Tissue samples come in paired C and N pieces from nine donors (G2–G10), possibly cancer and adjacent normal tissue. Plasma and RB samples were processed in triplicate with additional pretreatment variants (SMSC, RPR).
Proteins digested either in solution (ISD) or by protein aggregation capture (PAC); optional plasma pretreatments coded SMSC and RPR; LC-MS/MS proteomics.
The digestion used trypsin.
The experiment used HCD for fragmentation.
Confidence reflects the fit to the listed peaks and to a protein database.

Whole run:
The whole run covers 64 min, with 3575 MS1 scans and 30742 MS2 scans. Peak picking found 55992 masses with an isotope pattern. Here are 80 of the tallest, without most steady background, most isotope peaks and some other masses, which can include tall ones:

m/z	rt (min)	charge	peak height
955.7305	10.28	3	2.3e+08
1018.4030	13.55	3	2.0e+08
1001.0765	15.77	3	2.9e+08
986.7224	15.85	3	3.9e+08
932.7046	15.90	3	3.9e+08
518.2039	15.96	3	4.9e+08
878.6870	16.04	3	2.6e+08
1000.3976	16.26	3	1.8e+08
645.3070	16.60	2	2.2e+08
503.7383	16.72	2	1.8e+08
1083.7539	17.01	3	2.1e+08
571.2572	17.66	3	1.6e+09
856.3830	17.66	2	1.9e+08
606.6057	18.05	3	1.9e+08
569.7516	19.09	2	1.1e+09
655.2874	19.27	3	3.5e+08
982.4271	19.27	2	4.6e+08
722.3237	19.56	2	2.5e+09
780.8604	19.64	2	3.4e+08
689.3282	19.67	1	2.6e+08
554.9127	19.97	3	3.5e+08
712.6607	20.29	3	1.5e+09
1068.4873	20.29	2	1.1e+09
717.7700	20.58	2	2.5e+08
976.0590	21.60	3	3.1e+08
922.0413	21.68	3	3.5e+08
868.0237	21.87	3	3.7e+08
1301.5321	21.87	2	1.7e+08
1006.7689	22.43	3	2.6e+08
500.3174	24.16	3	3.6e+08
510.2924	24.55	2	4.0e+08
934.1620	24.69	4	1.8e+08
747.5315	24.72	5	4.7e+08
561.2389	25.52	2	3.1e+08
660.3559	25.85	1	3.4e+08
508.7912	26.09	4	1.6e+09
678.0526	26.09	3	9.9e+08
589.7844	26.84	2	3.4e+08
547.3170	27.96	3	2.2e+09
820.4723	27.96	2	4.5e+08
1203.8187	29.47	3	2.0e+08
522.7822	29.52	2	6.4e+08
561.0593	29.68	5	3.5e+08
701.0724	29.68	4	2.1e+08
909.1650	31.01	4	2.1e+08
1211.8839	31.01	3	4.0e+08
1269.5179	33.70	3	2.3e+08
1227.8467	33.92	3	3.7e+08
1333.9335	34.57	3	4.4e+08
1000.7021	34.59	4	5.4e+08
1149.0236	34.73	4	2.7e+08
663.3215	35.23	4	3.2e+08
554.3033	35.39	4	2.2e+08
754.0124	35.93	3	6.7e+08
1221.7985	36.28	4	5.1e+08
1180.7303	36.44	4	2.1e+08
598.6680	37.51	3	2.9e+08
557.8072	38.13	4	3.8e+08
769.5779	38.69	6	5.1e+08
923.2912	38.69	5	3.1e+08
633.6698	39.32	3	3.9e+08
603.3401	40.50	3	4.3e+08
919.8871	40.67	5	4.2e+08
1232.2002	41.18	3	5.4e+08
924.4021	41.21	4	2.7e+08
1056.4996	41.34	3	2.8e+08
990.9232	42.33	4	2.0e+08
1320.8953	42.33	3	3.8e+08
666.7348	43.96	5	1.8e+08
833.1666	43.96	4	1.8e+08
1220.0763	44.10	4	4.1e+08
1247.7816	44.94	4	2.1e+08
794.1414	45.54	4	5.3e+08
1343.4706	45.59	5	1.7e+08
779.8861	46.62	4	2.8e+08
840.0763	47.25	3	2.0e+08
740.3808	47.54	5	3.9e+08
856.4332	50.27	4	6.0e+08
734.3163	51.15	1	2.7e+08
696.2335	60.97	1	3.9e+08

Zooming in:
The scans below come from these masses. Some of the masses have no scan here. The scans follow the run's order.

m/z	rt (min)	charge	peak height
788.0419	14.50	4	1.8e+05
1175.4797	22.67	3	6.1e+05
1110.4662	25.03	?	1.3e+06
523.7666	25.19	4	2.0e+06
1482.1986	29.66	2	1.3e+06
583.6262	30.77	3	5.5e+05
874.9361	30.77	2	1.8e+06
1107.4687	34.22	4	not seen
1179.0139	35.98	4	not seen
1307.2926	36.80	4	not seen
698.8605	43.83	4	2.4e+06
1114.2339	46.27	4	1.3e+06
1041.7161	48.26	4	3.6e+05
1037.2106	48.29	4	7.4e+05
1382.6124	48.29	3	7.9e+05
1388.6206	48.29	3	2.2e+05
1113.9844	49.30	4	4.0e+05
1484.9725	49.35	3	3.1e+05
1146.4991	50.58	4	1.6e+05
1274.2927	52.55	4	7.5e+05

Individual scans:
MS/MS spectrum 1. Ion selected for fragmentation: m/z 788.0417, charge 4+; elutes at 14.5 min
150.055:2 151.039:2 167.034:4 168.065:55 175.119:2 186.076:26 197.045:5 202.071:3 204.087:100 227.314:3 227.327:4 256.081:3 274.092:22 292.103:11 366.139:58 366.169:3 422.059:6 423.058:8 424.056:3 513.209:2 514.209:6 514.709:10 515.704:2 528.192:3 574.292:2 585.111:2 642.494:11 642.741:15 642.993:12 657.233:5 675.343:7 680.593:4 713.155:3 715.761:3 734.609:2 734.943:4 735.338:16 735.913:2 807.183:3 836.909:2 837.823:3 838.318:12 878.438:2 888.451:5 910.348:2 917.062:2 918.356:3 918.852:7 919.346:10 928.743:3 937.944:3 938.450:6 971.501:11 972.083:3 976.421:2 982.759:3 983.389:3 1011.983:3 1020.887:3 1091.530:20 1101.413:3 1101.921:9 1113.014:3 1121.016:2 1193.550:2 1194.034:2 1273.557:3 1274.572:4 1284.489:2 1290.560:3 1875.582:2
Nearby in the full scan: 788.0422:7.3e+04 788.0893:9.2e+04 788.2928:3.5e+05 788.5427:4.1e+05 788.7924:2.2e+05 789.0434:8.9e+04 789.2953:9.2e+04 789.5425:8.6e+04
Possible identities: unknown

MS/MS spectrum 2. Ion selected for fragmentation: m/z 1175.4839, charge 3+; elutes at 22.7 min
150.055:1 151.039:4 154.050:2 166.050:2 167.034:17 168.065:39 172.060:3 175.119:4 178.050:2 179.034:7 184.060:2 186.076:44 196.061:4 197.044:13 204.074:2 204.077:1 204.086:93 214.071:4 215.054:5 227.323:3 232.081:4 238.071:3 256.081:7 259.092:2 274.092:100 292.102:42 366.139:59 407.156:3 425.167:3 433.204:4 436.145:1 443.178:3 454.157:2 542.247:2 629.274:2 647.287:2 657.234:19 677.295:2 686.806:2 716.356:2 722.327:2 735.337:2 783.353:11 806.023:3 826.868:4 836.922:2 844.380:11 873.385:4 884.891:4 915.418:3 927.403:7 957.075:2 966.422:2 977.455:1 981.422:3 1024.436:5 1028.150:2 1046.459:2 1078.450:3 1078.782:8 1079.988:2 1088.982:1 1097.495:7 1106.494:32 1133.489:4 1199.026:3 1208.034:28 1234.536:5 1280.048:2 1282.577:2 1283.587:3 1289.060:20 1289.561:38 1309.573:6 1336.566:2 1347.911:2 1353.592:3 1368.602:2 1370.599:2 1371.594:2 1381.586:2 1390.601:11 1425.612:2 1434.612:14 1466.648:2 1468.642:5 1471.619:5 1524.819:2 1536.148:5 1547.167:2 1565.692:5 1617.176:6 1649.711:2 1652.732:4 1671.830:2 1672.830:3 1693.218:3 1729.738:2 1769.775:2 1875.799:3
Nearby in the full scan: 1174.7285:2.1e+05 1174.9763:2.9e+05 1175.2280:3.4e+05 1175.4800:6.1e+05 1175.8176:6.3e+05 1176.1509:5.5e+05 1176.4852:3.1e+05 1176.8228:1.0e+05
Possible identities:
#1 EETTVSPPHTSMAPAQDEER with O-linked sugar of composition HexNAc2Hex2NeuAc2 (+1312.455 Da); the site is not settled (prob. 0.90)
Matched peaks: HexNAc-2H2O (168.065); y1+ (175.119); HexNAc-H2O (186.076); HexNAc (204.086); b2+ (259.092); NeuAc-H2O (274.092); NeuAc (292.102); HexHexNAc (366.139); y3+ (433.204); b4-H2O+ (443.178); b5-H2O+ (542.247); b6-H2O+ (629.274); b6+ (647.287); HexHexNAcNeuAc (657.234); y12-H2O++ (677.295); y14++ (783.353); y15++ (826.868); y7+ (844.380); y8+ (915.418); y18++ (977.455); y9+ (1046.459); Y0++ (1106.494); y10+ (1133.489); Y1++ (1208.034); y11+ (1234.536); y12-H2O+ (1353.592); b13+ (1368.602); y12+ (1371.594); y13+ (1468.642); y14+ (1565.692); y15+ (1652.732)

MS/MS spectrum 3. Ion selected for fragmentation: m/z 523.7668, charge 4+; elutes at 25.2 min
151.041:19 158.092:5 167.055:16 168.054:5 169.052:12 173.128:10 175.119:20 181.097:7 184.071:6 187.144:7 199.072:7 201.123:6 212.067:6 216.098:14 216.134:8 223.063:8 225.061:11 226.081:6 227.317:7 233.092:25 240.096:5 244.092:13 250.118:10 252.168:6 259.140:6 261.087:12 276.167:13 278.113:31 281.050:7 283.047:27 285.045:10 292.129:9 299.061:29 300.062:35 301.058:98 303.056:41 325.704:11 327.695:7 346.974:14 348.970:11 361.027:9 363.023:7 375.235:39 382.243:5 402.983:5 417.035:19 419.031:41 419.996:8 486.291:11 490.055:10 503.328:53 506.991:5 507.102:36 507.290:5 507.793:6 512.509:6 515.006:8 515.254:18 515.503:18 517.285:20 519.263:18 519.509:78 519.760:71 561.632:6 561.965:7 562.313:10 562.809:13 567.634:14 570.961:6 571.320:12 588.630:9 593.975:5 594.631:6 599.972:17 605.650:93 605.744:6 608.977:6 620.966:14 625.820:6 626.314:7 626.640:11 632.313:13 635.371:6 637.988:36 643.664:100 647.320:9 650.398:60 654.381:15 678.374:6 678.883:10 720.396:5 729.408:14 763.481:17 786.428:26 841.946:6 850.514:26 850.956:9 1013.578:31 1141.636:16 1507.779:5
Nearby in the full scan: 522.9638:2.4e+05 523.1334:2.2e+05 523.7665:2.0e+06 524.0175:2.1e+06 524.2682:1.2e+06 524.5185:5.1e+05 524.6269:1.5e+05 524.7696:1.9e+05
Possible identities:
#1 YNNENTSKQYSLFKVTR (prob. 0.99)
Matched peaks: y1-NH3+ (158.092); int. SL-CO (173.128); y1+ (175.119); int. SL (201.123); int. NT (216.098); int. SK (216.134); int. NE-H2O (226.081); int. NE (244.092); a2+ (250.118); y4++ (252.168); y2-NH3+ (259.140); b2-NH3+ (261.087); y2+ (276.167); b2+ (278.113); int. QY (292.129); y5++ (325.704); y3+ (375.235); y6++ (382.243); y4+ (503.328); y8++ (507.290); y8++ isotope (507.793); p-H2O++++ (519.263); p-NH3++++ (519.509); p-NH3++++ isotope (519.760); y9-H2O++ (562.313); y9-NH3++ (562.809); y14+++ (567.634); y9++ (571.320); y15+++ (605.650); y10++ (635.371); y16+++ (643.664); y5+ (650.398); y11++ (678.883); y12-H2O++ (720.396); y12++ (729.408); y6+ (763.481); y13++ (786.428); y14-H2O++ (841.946); y7+ (850.514); y14++ (850.956); y8+ (1013.578); y9+ (1141.636)

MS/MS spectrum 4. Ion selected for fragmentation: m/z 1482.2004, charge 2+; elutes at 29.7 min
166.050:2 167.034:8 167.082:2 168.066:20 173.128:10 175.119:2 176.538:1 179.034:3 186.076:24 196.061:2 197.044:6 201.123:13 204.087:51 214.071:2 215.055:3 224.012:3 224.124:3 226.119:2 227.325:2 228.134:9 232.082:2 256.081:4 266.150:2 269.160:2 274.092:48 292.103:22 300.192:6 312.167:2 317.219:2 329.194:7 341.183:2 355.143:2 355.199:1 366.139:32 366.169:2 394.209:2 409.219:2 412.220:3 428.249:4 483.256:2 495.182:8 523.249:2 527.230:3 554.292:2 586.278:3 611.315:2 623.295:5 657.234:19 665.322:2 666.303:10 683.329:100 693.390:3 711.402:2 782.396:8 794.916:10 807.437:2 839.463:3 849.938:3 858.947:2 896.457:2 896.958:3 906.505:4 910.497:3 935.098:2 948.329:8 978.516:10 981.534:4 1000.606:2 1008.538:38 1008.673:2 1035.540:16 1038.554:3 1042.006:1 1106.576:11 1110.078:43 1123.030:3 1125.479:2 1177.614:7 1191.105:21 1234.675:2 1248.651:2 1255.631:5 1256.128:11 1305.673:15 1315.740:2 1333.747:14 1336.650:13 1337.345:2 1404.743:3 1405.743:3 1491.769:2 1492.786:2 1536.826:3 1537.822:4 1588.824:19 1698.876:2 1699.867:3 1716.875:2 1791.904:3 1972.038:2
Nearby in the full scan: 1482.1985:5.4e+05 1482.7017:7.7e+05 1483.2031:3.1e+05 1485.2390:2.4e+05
Possible identities:
#1 TVVQPSVGAAAGPVVPPC[+57.0215]PGR and O-linked sugar of composition HexNAc1Hex1NeuAc2 (+947.323 Da), position not fixed by the fragments (prob. 0.90)
Matched peaks: HexNAc-2H2O (168.066); a2+ (173.128); y1+ (175.119); HexNAc-H2O (186.076); b2+ (201.123); HexNAc (204.087); int. QP (226.119); int. VQ (228.134); NeuAc-H2O (274.092); NeuAc (292.103); b3+ (300.192); y3-NH3+ (312.167); y3+ (329.194); int. PSVG (341.183); int. PPC[+57.0215] (355.143); HexHexNAc (366.139); int. VQPS (412.220); b4+ (428.249); int. PSVGAA (483.256); y5+ (586.278); HexHexNAcNeuAc (657.234); y6-NH3+ (666.303); y6+ (683.329); b7-H2O+ (693.390); b7+ (711.402); y7+ (782.396); y17++ (794.916); b9+ (839.463); y18-H2O++ (849.938); y18++ (858.947); b10+ (910.497); y9+ (978.516); b11+ (981.534); Y0++ (1008.538); y10+ (1035.540); b12+ (1038.554); y11+ (1106.576); Y1++ (1110.078); y12+ (1177.614); b14+ (1234.675); y13+ (1248.651); y14+ (1305.673); b15-H2O+ (1315.740); b15+ (1333.747); y15+ (1404.743); y15+ isotope (1405.743); y16+ (1491.769); y17+ (1588.824); y18-H2O+ (1698.876); y18-NH3+ (1699.867); y18+ (1716.875)

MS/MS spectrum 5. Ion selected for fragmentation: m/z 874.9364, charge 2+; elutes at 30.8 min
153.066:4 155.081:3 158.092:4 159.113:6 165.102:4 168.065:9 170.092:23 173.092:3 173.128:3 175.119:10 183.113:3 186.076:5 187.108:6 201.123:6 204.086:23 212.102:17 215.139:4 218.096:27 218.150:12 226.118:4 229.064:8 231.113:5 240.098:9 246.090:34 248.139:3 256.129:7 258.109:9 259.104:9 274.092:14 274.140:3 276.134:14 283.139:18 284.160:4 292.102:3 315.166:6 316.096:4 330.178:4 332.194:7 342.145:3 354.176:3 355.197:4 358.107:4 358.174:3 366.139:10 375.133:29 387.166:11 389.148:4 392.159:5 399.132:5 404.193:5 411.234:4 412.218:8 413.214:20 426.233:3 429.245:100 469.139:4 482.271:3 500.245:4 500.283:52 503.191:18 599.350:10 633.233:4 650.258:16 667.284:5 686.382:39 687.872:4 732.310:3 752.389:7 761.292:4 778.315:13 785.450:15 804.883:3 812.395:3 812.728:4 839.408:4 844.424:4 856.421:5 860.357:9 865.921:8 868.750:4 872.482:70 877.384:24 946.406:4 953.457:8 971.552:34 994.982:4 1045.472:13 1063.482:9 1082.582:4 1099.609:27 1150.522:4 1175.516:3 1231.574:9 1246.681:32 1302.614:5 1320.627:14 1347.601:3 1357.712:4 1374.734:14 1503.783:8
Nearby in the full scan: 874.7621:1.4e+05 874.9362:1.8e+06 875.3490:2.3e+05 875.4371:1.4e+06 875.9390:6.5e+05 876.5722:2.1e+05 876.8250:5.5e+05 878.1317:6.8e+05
Possible identities:
#1 NMEQFQVSVSVAPNAK (prob. 0.99)
Matched peaks: int. VS-CO (159.113); int. VS (187.108); y2-NH3+ (201.123); int. PN (212.102); a2+ (218.096); y2+ (218.150); b2-NH3+ (229.064); int. EQ-H2O (240.098); b2+ (246.090); int. QF-CO (248.139); int. SVS-H2O (256.129); int. EQ (258.109); int. SVS (274.140); int. QF (276.134); int. APN (283.139); y3-NH3+ (315.166); y3+ (332.194); int. APNA (354.176); int. SVAP (355.197); b3-NH3+ (358.107); b3+ (375.133); int. MEQ (389.148); int. QFQ (404.193); y4-H2O+ (411.234); y4-NH3+ (412.218); y4+ (429.245); y5+ (500.283); b4+ (503.191); y6+ (599.350); b5-NH3+ (633.233); b5+ (650.258); y7+ (686.382); y13++ (687.872); y14++ (752.389); b6-NH3+ (761.292); b6+ (778.315); y8+ (785.450); b7-NH3+ (860.357); p-H2O++ (865.921); y9+ (872.482); b7+ (877.384); b8-H2O+ (946.406); y10+ (971.552); b9-H2O+ (1045.472); b9+ (1063.482); y11-NH3+ (1082.582); y11+ (1099.609); b10+ (1150.522); b11-H2O+ (1231.574); y12+ (1246.681); b12-H2O+ (1302.614); b12+ (1320.627); y13-NH3+ (1357.712); y13+ (1374.734); y14+ (1503.783)

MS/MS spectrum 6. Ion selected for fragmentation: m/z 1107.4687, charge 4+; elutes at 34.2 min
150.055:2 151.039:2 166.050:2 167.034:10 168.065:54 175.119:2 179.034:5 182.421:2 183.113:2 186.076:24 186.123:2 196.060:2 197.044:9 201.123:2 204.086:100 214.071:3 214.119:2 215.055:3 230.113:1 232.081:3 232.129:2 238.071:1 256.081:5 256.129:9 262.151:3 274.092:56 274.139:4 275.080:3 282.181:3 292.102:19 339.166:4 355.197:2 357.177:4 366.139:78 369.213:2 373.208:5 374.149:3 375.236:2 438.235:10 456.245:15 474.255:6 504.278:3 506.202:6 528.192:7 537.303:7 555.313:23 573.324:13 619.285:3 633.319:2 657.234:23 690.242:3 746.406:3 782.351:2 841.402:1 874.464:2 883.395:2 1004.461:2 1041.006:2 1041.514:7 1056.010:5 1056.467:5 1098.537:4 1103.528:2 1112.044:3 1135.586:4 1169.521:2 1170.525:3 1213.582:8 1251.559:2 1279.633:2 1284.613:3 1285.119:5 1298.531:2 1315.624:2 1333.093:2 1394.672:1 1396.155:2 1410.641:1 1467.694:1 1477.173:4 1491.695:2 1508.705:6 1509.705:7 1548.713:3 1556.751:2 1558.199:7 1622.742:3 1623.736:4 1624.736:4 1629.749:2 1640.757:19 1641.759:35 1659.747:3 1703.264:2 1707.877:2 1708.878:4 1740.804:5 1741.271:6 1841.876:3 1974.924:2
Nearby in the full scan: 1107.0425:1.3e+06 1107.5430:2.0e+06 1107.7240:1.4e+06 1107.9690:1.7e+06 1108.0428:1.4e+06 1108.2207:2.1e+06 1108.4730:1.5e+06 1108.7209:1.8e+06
Possible identities: no peptide assigned

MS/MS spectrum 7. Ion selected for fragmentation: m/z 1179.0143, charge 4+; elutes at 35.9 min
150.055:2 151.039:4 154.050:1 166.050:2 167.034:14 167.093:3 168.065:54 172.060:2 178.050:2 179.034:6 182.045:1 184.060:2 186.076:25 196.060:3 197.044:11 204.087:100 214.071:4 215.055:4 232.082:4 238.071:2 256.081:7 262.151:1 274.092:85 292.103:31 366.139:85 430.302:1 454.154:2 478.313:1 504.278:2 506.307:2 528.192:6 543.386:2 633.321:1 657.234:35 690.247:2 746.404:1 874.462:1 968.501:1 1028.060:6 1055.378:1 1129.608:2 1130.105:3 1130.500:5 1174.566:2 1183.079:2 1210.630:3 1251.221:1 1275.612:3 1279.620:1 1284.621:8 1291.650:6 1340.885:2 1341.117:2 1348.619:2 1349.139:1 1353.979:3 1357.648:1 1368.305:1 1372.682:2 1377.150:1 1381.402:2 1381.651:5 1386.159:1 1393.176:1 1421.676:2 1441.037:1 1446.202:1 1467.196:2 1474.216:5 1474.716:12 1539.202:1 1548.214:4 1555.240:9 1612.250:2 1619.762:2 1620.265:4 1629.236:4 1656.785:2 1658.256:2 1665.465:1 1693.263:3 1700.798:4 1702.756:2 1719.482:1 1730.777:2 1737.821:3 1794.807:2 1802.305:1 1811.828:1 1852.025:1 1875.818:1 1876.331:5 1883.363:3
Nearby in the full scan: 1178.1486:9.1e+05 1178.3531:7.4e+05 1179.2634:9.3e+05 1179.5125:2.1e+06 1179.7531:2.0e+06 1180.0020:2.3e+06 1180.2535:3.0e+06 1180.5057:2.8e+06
Possible identities:
#1 AALAAFNAQNNGSNFQLEEISR, glycosylated (about 2346 Da of glycan, composition uncertain), taking the precursor as the M+2 isotope peak (prob. 0.90)
Matched peaks: HexNAc-2H2O (168.065); HexNAc-H2O (186.076); HexNAc (204.087); y2+ (262.151); HexHexNAc (366.139); y4+ (504.278); Hex2HexNAc (528.192); y5+ (633.321); y6+ (746.404); y7+ (874.462); Y0++ (1183.079); y11+ (1279.620); Y1++ (1284.621); Y1+Fuc++ (1357.648); Y2++ (1386.159); Y3++ (1467.196); Y4++ (1548.214); b16+ (1619.762); Y5++ (1629.236)

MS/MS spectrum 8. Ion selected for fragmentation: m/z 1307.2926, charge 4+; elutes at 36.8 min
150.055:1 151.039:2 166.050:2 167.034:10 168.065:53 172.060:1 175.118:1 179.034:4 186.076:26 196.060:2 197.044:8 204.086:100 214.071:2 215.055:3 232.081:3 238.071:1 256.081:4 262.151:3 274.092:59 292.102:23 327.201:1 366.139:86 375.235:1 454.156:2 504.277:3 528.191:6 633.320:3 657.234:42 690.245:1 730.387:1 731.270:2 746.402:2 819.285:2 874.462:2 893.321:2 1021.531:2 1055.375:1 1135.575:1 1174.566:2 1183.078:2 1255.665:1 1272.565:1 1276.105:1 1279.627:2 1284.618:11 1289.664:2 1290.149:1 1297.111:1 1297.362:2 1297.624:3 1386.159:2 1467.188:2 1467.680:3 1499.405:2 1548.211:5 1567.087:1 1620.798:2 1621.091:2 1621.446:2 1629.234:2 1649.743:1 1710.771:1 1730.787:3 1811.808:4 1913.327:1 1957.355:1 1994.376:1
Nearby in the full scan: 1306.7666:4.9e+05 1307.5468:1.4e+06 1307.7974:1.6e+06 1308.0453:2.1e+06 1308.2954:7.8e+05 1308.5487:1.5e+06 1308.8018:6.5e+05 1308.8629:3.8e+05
Possible identities:
#1 AALAAFNAQNN[+2861.0001]GSNFQLEEISR (prob. 0.90)
Matched peaks: HexNAc-2H2O (168.065); y1+ (175.118); HexNAc-H2O (186.076); HexNAc (204.086); y2+ (262.151); NeuAc-H2O (274.092); NeuAc (292.102); b4+ (327.201); HexHexNAc (366.139); y3+ (375.235); y4+ (504.277); Hex2HexNAc (528.191); y5+ (633.320); HexHexNAcNeuAc (657.234); b8+ (730.387); y6+ (746.402); y7+ (874.462); y8+ (1021.531); y9+ (1135.575); Y0++ (1183.078); y11+ (1279.627); Y1++ (1284.618); Y2++ (1386.159); Y3++ (1467.188); Y3++ isotope (1467.680); Y4++ (1548.211); Y5++ (1629.234)

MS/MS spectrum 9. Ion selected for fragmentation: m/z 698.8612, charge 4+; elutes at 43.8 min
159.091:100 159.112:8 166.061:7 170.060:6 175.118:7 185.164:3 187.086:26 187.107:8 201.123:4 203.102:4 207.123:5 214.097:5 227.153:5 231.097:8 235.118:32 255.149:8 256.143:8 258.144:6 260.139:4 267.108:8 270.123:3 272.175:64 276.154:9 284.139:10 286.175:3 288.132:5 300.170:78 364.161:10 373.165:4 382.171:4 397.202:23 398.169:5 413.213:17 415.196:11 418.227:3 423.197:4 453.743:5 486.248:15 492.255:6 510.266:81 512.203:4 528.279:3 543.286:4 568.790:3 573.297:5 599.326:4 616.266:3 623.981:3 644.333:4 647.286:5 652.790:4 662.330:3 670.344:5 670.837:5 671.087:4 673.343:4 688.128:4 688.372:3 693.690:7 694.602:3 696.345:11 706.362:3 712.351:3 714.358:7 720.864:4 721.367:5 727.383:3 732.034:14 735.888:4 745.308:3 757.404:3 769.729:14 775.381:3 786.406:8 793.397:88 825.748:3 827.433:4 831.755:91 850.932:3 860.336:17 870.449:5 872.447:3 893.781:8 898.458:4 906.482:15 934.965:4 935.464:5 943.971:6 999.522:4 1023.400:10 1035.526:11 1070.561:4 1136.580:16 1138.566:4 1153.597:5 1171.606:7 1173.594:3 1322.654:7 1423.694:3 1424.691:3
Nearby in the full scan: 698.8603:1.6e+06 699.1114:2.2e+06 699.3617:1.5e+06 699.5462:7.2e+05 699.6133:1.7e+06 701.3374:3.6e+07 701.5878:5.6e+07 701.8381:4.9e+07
Possible identities:
#1 LWWLDLKSGAQATWTELPWPHEK (prob. 0.99)
Matched peaks: imm. W (159.091); int. TE-CO (203.102); int. PH-CO (207.123); int. TE (231.097); int. PH (235.118); int. PW-CO (256.143); y2-H2O+ (258.144); int. TW-CO (260.139); int. HE (267.108); int. TW-H2O (270.123); a2+ (272.175); y2+ (276.154); int. PW (284.139); int. TW (288.132); b2+ (300.170); int. PHE (364.161); int. WW (373.165); y6++ (397.202); y3+ (413.213); int. WLD (415.196); y7++ (453.743); b3+ (486.248); y4-H2O+ (492.255); y4+ (510.266); int. WLDL (528.279); y9++ (568.790); b4+ (599.326); y18+++ (693.690); p-NH3++++ (694.602); y5+ (696.345); y11++ (712.351); b5+ (714.358); y19+++ (732.034); b13++ (735.888); y20+++ (769.729); y6-H2O+ (775.381); y6+ (793.397); y21+++ (831.755); b15-H2O++ (870.449); y22+++ (893.781); y7+ (906.482); b16-H2O++ (934.965); b16-NH3++ (935.464); b16++ (943.971); y8+ (1035.526); y9+ (1136.580); b10-NH3+ (1153.597); y10+ (1322.654); y11+ (1423.694); y11+ isotope (1424.691)

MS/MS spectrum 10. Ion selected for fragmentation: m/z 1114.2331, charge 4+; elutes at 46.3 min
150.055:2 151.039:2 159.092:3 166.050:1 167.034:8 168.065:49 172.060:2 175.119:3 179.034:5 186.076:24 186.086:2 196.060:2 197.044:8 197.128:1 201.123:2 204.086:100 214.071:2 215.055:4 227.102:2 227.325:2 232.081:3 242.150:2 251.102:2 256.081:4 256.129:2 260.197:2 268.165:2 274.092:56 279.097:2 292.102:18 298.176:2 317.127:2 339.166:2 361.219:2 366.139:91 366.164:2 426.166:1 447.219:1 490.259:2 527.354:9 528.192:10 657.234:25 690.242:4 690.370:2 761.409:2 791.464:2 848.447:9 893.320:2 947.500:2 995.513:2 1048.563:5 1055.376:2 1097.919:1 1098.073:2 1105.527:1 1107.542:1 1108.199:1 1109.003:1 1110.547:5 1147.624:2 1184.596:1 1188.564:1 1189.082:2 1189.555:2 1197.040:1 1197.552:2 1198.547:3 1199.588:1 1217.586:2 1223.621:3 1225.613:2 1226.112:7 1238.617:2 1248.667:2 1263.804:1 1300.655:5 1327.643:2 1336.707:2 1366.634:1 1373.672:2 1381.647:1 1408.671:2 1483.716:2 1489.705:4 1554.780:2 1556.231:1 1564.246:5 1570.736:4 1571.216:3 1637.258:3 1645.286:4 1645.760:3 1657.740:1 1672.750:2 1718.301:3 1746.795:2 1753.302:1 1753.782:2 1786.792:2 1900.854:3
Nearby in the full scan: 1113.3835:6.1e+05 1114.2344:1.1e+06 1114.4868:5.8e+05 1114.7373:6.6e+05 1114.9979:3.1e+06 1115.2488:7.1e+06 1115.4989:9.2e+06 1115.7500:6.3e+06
Possible identities:
#1 AFITN[+2204.7724]FSMIIDGM[+15.9949]TYPGIIK selected as M+1 (prob. 0.90)
Matched peaks: HexNAc-2H2O (168.065); HexNAc-H2O (186.076); HexNAc (204.086); y2+ (260.197); int. PGI (268.165); NeuAc-H2O (274.092); NeuAc (292.102); HexHexNAc (366.139); y5+ (527.354); Hex2HexNAc (528.192); HexHexNAcNeuAc (657.234); y7+ (791.464); y9+ (995.513); y10+ (1110.547); y11+ (1223.621); Y1++ (1226.112); Y2++ (1327.643); y12+ (1336.707); Y3++ (1408.671); Y4++ (1489.705); y14+ (1554.780); Y5++ (1570.736)

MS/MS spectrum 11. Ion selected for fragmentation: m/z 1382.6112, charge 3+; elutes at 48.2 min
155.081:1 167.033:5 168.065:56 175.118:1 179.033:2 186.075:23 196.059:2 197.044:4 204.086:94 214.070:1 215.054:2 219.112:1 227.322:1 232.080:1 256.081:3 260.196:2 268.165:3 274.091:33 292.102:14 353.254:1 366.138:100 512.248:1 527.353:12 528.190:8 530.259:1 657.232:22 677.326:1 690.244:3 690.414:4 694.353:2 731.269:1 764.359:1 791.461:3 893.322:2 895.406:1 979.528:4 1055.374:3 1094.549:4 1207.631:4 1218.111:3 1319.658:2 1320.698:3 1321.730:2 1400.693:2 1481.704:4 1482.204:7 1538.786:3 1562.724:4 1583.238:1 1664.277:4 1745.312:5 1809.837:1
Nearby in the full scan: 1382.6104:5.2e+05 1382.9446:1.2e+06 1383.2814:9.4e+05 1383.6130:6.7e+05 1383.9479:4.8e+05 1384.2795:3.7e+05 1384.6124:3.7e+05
Possible identities:
#1 AFITN[+1913.6770]FSMIIDGMTYPGIIK (prob. 0.90)
Matched peaks: int. PG (155.081); HexNAc-2H2O (168.065); HexNAc-H2O (186.075); HexNAc (204.086); b2+ (219.112); y2+ (260.196); int. PGI (268.165); NeuAc-H2O (274.091); NeuAc (292.102); HexHexNAc (366.138); y5+ (527.353); Hex2HexNAc (528.190); b5-NH3+ (530.259); HexHexNAcNeuAc (657.232); b6-NH3+ (677.326); y6+ (690.414); b6+ (694.353); b7-NH3+ (764.359); y7+ (791.461); b8-NH3+ (895.406); y9+ (979.528); y10+ (1094.549); y11+ (1207.631); Y1++ (1218.111); Y2++ (1319.658); Y4++ (1481.704); Y4++ isotope (1482.204); y14+ (1538.786); Y5++ (1562.724)

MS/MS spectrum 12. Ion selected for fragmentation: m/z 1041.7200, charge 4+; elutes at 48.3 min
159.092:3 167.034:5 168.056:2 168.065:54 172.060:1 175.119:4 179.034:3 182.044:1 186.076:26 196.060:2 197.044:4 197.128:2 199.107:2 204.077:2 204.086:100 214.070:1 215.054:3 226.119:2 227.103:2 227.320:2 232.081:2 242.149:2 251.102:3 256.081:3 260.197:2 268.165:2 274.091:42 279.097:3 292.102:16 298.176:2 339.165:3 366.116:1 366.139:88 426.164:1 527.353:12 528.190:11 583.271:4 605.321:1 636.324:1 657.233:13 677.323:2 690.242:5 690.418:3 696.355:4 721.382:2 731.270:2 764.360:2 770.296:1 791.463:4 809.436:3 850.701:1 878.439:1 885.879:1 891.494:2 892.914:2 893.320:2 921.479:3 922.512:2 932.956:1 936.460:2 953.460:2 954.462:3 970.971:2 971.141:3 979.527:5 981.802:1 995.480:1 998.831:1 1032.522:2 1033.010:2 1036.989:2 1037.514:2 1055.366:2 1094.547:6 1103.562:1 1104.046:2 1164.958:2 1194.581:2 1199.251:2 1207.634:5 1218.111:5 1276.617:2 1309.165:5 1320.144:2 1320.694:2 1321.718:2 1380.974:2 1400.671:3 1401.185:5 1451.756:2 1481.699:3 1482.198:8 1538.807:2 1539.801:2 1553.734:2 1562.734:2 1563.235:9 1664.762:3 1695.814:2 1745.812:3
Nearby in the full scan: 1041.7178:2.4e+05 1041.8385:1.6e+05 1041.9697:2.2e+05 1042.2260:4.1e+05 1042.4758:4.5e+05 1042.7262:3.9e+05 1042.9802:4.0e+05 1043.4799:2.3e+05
Possible identities:
#1 AFITNFSMIIDGMTYPGIIK carrying about 1931 Da of N-glycan of unsettled composition, taking the precursor as the M+1 isotope peak (prob. 0.90)
Matched peaks: HexNAc-2H2O (168.065); HexNAc-H2O (186.076); HexNAc (204.086); y2+ (260.197); int. PGI (268.165); HexHexNAc (366.139); y5+ (527.353); Hex2HexNAc (528.190); b6-NH3+ (677.323); y6+ (690.418); b7-NH3+ (764.360); y7+ (791.463); y8+ (922.512); y9+ (979.527); y10+ (1094.547); y11+ (1207.634); Y1++ (1218.111); Y3++ (1400.671); y13+ (1451.756); Y4++ (1481.699); Y4++ isotope (1482.198); y14+ (1538.807); y14+ isotope (1539.801); Y5++ (1562.734)

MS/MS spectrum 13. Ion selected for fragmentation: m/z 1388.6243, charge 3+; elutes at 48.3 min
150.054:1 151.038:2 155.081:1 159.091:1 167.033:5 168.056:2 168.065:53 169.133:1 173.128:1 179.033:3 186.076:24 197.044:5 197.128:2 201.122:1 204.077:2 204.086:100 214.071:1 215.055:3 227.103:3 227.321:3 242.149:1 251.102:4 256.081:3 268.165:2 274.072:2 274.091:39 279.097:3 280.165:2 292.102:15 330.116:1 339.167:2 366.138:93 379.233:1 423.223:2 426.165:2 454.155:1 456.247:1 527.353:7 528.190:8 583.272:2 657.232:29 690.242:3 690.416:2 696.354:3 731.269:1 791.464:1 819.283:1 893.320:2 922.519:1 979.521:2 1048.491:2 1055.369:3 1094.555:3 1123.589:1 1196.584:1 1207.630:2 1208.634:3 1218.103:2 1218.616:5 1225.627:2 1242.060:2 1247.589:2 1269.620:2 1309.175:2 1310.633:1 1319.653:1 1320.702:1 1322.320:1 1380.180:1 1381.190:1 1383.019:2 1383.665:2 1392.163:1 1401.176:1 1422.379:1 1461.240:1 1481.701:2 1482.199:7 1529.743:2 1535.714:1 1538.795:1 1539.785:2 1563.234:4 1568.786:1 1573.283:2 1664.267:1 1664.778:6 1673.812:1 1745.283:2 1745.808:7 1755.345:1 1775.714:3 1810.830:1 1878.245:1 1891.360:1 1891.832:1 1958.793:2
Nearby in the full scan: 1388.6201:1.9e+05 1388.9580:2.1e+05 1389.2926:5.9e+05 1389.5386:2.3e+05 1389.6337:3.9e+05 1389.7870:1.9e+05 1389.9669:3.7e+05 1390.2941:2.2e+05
Possible identities:
#1 AFITNFSMIIDGMTYPGIIK plus an N-glycan near 1931 Da; its composition is open, taking the precursor as the M+1 isotope peak (prob. 0.90)
Matched peaks: int. PG (155.081); HexNAc-2H2O (168.065); HexNAc-H2O (186.076); HexNAc (204.086); int. PGI (268.165); HexHexNAc (366.138); y5+ (527.353); Hex2HexNAc (528.190); y6+ (690.416); y7+ (791.464); y8+ (922.519); y9+ (979.521); y10+ (1094.555); y11+ (1207.630); Y1++ (1218.103); b12+ (1310.633); Y2++ (1319.653); y12+ (1320.702); Y4++ (1481.701); Y4++ isotope (1482.199); y14+ (1538.795)

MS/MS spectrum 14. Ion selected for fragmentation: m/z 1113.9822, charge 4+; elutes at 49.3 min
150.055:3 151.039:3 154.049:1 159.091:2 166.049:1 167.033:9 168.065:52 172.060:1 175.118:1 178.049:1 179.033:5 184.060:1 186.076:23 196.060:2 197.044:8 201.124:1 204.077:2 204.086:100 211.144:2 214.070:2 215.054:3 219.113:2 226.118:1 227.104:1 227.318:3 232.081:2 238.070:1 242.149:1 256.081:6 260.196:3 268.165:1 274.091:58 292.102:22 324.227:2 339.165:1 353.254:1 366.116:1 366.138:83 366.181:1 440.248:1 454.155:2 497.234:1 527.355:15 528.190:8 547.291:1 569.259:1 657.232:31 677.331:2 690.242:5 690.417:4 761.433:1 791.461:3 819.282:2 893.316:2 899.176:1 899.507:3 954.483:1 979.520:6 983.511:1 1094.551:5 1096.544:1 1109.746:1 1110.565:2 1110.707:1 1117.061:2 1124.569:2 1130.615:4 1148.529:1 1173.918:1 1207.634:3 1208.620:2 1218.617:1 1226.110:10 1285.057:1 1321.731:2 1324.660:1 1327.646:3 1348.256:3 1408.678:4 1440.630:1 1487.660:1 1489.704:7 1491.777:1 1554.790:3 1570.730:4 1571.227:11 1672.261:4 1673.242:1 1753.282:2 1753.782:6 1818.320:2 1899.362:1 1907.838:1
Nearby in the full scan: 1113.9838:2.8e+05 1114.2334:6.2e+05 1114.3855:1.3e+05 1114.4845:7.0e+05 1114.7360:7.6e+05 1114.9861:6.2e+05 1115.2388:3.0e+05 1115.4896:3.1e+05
Possible identities:
#1 AFITN[+2204.7724]FSM[+15.9949]IIDGMTYPGIIK (prob. 0.90)
Matched peaks: HexNAc-2H2O (168.065); HexNAc-H2O (186.076); HexNAc (204.086); b2+ (219.113); y2+ (260.196); int. PGI (268.165); NeuAc-H2O (274.091); NeuAc (292.102); HexHexNAc (366.138); y5+ (527.355); Hex2HexNAc (528.190); b5+ (547.291); HexHexNAcNeuAc (657.232); b6-NH3+ (677.331); y6+ (690.417); y7+ (791.461); y9+ (979.520); y10+ (1094.551); Y0++ (1124.569); y11+ (1207.634); Y1++ (1226.110); Y2++ (1327.646); Y3++ (1408.678); Y4++ (1489.704); y14+ (1554.790); Y5++ (1570.730); Y5++ isotope (1571.227)

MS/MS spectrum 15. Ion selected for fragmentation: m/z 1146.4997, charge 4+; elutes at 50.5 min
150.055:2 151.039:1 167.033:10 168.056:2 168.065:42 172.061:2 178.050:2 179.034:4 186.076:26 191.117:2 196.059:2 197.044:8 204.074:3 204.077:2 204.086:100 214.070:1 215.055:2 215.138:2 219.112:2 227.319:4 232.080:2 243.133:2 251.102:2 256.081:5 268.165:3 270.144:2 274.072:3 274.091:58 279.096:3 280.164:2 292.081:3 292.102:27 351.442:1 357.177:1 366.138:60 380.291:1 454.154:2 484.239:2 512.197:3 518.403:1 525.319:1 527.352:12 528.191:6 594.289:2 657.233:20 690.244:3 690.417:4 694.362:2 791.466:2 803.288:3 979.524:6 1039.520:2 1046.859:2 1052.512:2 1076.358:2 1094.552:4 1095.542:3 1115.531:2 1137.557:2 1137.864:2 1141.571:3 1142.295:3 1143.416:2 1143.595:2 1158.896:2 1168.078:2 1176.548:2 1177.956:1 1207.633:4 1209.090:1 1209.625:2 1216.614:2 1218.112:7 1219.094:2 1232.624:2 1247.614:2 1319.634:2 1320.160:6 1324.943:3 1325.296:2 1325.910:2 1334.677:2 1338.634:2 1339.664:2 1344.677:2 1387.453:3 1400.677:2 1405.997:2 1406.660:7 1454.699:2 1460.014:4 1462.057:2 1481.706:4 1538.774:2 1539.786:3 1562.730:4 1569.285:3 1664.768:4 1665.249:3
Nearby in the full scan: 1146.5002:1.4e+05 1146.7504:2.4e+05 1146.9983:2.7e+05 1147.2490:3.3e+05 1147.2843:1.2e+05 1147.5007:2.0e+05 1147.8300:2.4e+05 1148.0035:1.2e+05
Possible identities:
#1 AFITN[+2350.8304]FSMIIDGMTYPGIIK (prob. 0.90)
Matched peaks: HexNAc-2H2O (168.065); HexNAc-H2O (186.076); a2+ (191.117); HexNAc (204.086); int. IT (215.138); b2+ (219.112); int. PGI (268.165); NeuAc-H2O (274.091); NeuAc (292.102); HexHexNAc (366.138); HexHexNAcFuc (512.197); y5+ (527.352); Hex2HexNAc (528.191); HexHexNAcNeuAc (657.233); y6+ (690.417); b6+ (694.362); y7+ (791.466); y9+ (979.524); y10+ (1094.552); y11+ (1207.633); Y1++ (1218.112); Y3++ (1400.677); Y4++ (1481.706); y14+ (1538.774); y14+ isotope (1539.786); Y5++ (1562.730)

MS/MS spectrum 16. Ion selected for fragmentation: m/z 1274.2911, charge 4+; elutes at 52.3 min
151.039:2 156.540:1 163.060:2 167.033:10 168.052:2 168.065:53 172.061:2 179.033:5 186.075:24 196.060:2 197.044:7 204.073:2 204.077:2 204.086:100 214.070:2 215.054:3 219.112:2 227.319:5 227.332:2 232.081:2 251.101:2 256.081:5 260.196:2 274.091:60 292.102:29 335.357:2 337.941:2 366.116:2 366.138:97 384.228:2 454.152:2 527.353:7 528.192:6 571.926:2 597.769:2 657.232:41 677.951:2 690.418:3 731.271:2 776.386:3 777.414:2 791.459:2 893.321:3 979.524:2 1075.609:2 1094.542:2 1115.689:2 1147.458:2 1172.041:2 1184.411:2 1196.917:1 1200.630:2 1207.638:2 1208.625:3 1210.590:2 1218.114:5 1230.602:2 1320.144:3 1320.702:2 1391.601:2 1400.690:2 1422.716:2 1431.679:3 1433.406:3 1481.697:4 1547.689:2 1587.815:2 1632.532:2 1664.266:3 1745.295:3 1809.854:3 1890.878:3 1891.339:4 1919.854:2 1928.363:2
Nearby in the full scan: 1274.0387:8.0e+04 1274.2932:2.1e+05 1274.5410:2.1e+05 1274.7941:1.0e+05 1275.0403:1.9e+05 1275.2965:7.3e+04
Possible identities:
#1 AFITN[+2861.0001]FSMIIDGMTYPGIIK selected as M+1 (prob. 0.90)
Matched peaks: HexNAc-2H2O (168.065); HexNAc-H2O (186.075); HexNAc (204.086); b2+ (219.112); y2+ (260.196); NeuAc-H2O (274.091); NeuAc (292.102); HexHexNAc (366.138); y5+ (527.353); Hex2HexNAc (528.192); HexHexNAcNeuAc (657.232); y6+ (690.418); y7+ (791.459); y9+ (979.524); y10+ (1094.542); y11+ (1207.638); Y1++ (1218.114); y12+ (1320.702); Y3++ (1400.690); Y4++ (1481.697)

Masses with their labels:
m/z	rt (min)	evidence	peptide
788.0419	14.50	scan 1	no label
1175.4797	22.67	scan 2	EETTVSPPHTSMAPAQDEER with O-linked sugar of composition HexNAc2Hex2NeuAc2 (+1312.455 Da); the site is not settled
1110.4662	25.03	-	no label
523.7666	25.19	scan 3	YNNENTSKQYSLFKVTR
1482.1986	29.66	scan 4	TVVQPSVGAAAGPVVPPC[+57.0215]PGR with O-linked sugar of composition HexNAc1Hex1NeuAc2 (+947.323 Da) (unlocalised)
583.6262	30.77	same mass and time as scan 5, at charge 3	NMEQFQVSVSVAPNAK
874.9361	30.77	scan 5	NMEQFQVSVSVAPNAK
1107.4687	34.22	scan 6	no label
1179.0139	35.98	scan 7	AALAAFNAQNNGSNFQLEEISR carrying about 2346 Da of N-glycan of unsettled composition, taking the precursor as the M+2 isotope peak
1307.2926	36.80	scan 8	AALAAFNAQNN[+2861.0001]GSNFQLEEISR
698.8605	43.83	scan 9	LWWLDLKSGAQATWTELPWPHEK
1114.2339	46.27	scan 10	AFITN[+2204.7724]FSMIIDGM[+15.9949]TYPGIIK selected as M+1
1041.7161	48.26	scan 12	AFITNFSMIIDGMTYPGIIK with an N-glycan of about 1931 Da, composition not settled, taking the precursor as the M+1 isotope peak
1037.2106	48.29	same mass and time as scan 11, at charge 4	AFITN[+1913.6770]FSMIIDGMTYPGIIK
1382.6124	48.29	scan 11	AFITN[+1913.6770]FSMIIDGMTYPGIIK
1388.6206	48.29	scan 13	AFITNFSMIIDGMTYPGIIK with an N-glycan of about 1931 Da, composition not settled, taking the precursor as the M+1 isotope peak
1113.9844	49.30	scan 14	AFITN[+2204.7724]FSM[+15.9949]IIDGMTYPGIIK
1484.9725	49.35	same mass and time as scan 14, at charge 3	AFITN[+2204.7724]FSM[+15.9949]IIDGMTYPGIIK
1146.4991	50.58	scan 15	AFITN[+2350.8304]FSMIIDGMTYPGIIK
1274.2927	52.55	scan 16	AFITN[+2861.0001]FSMIIDGMTYPGIIK selected as M+1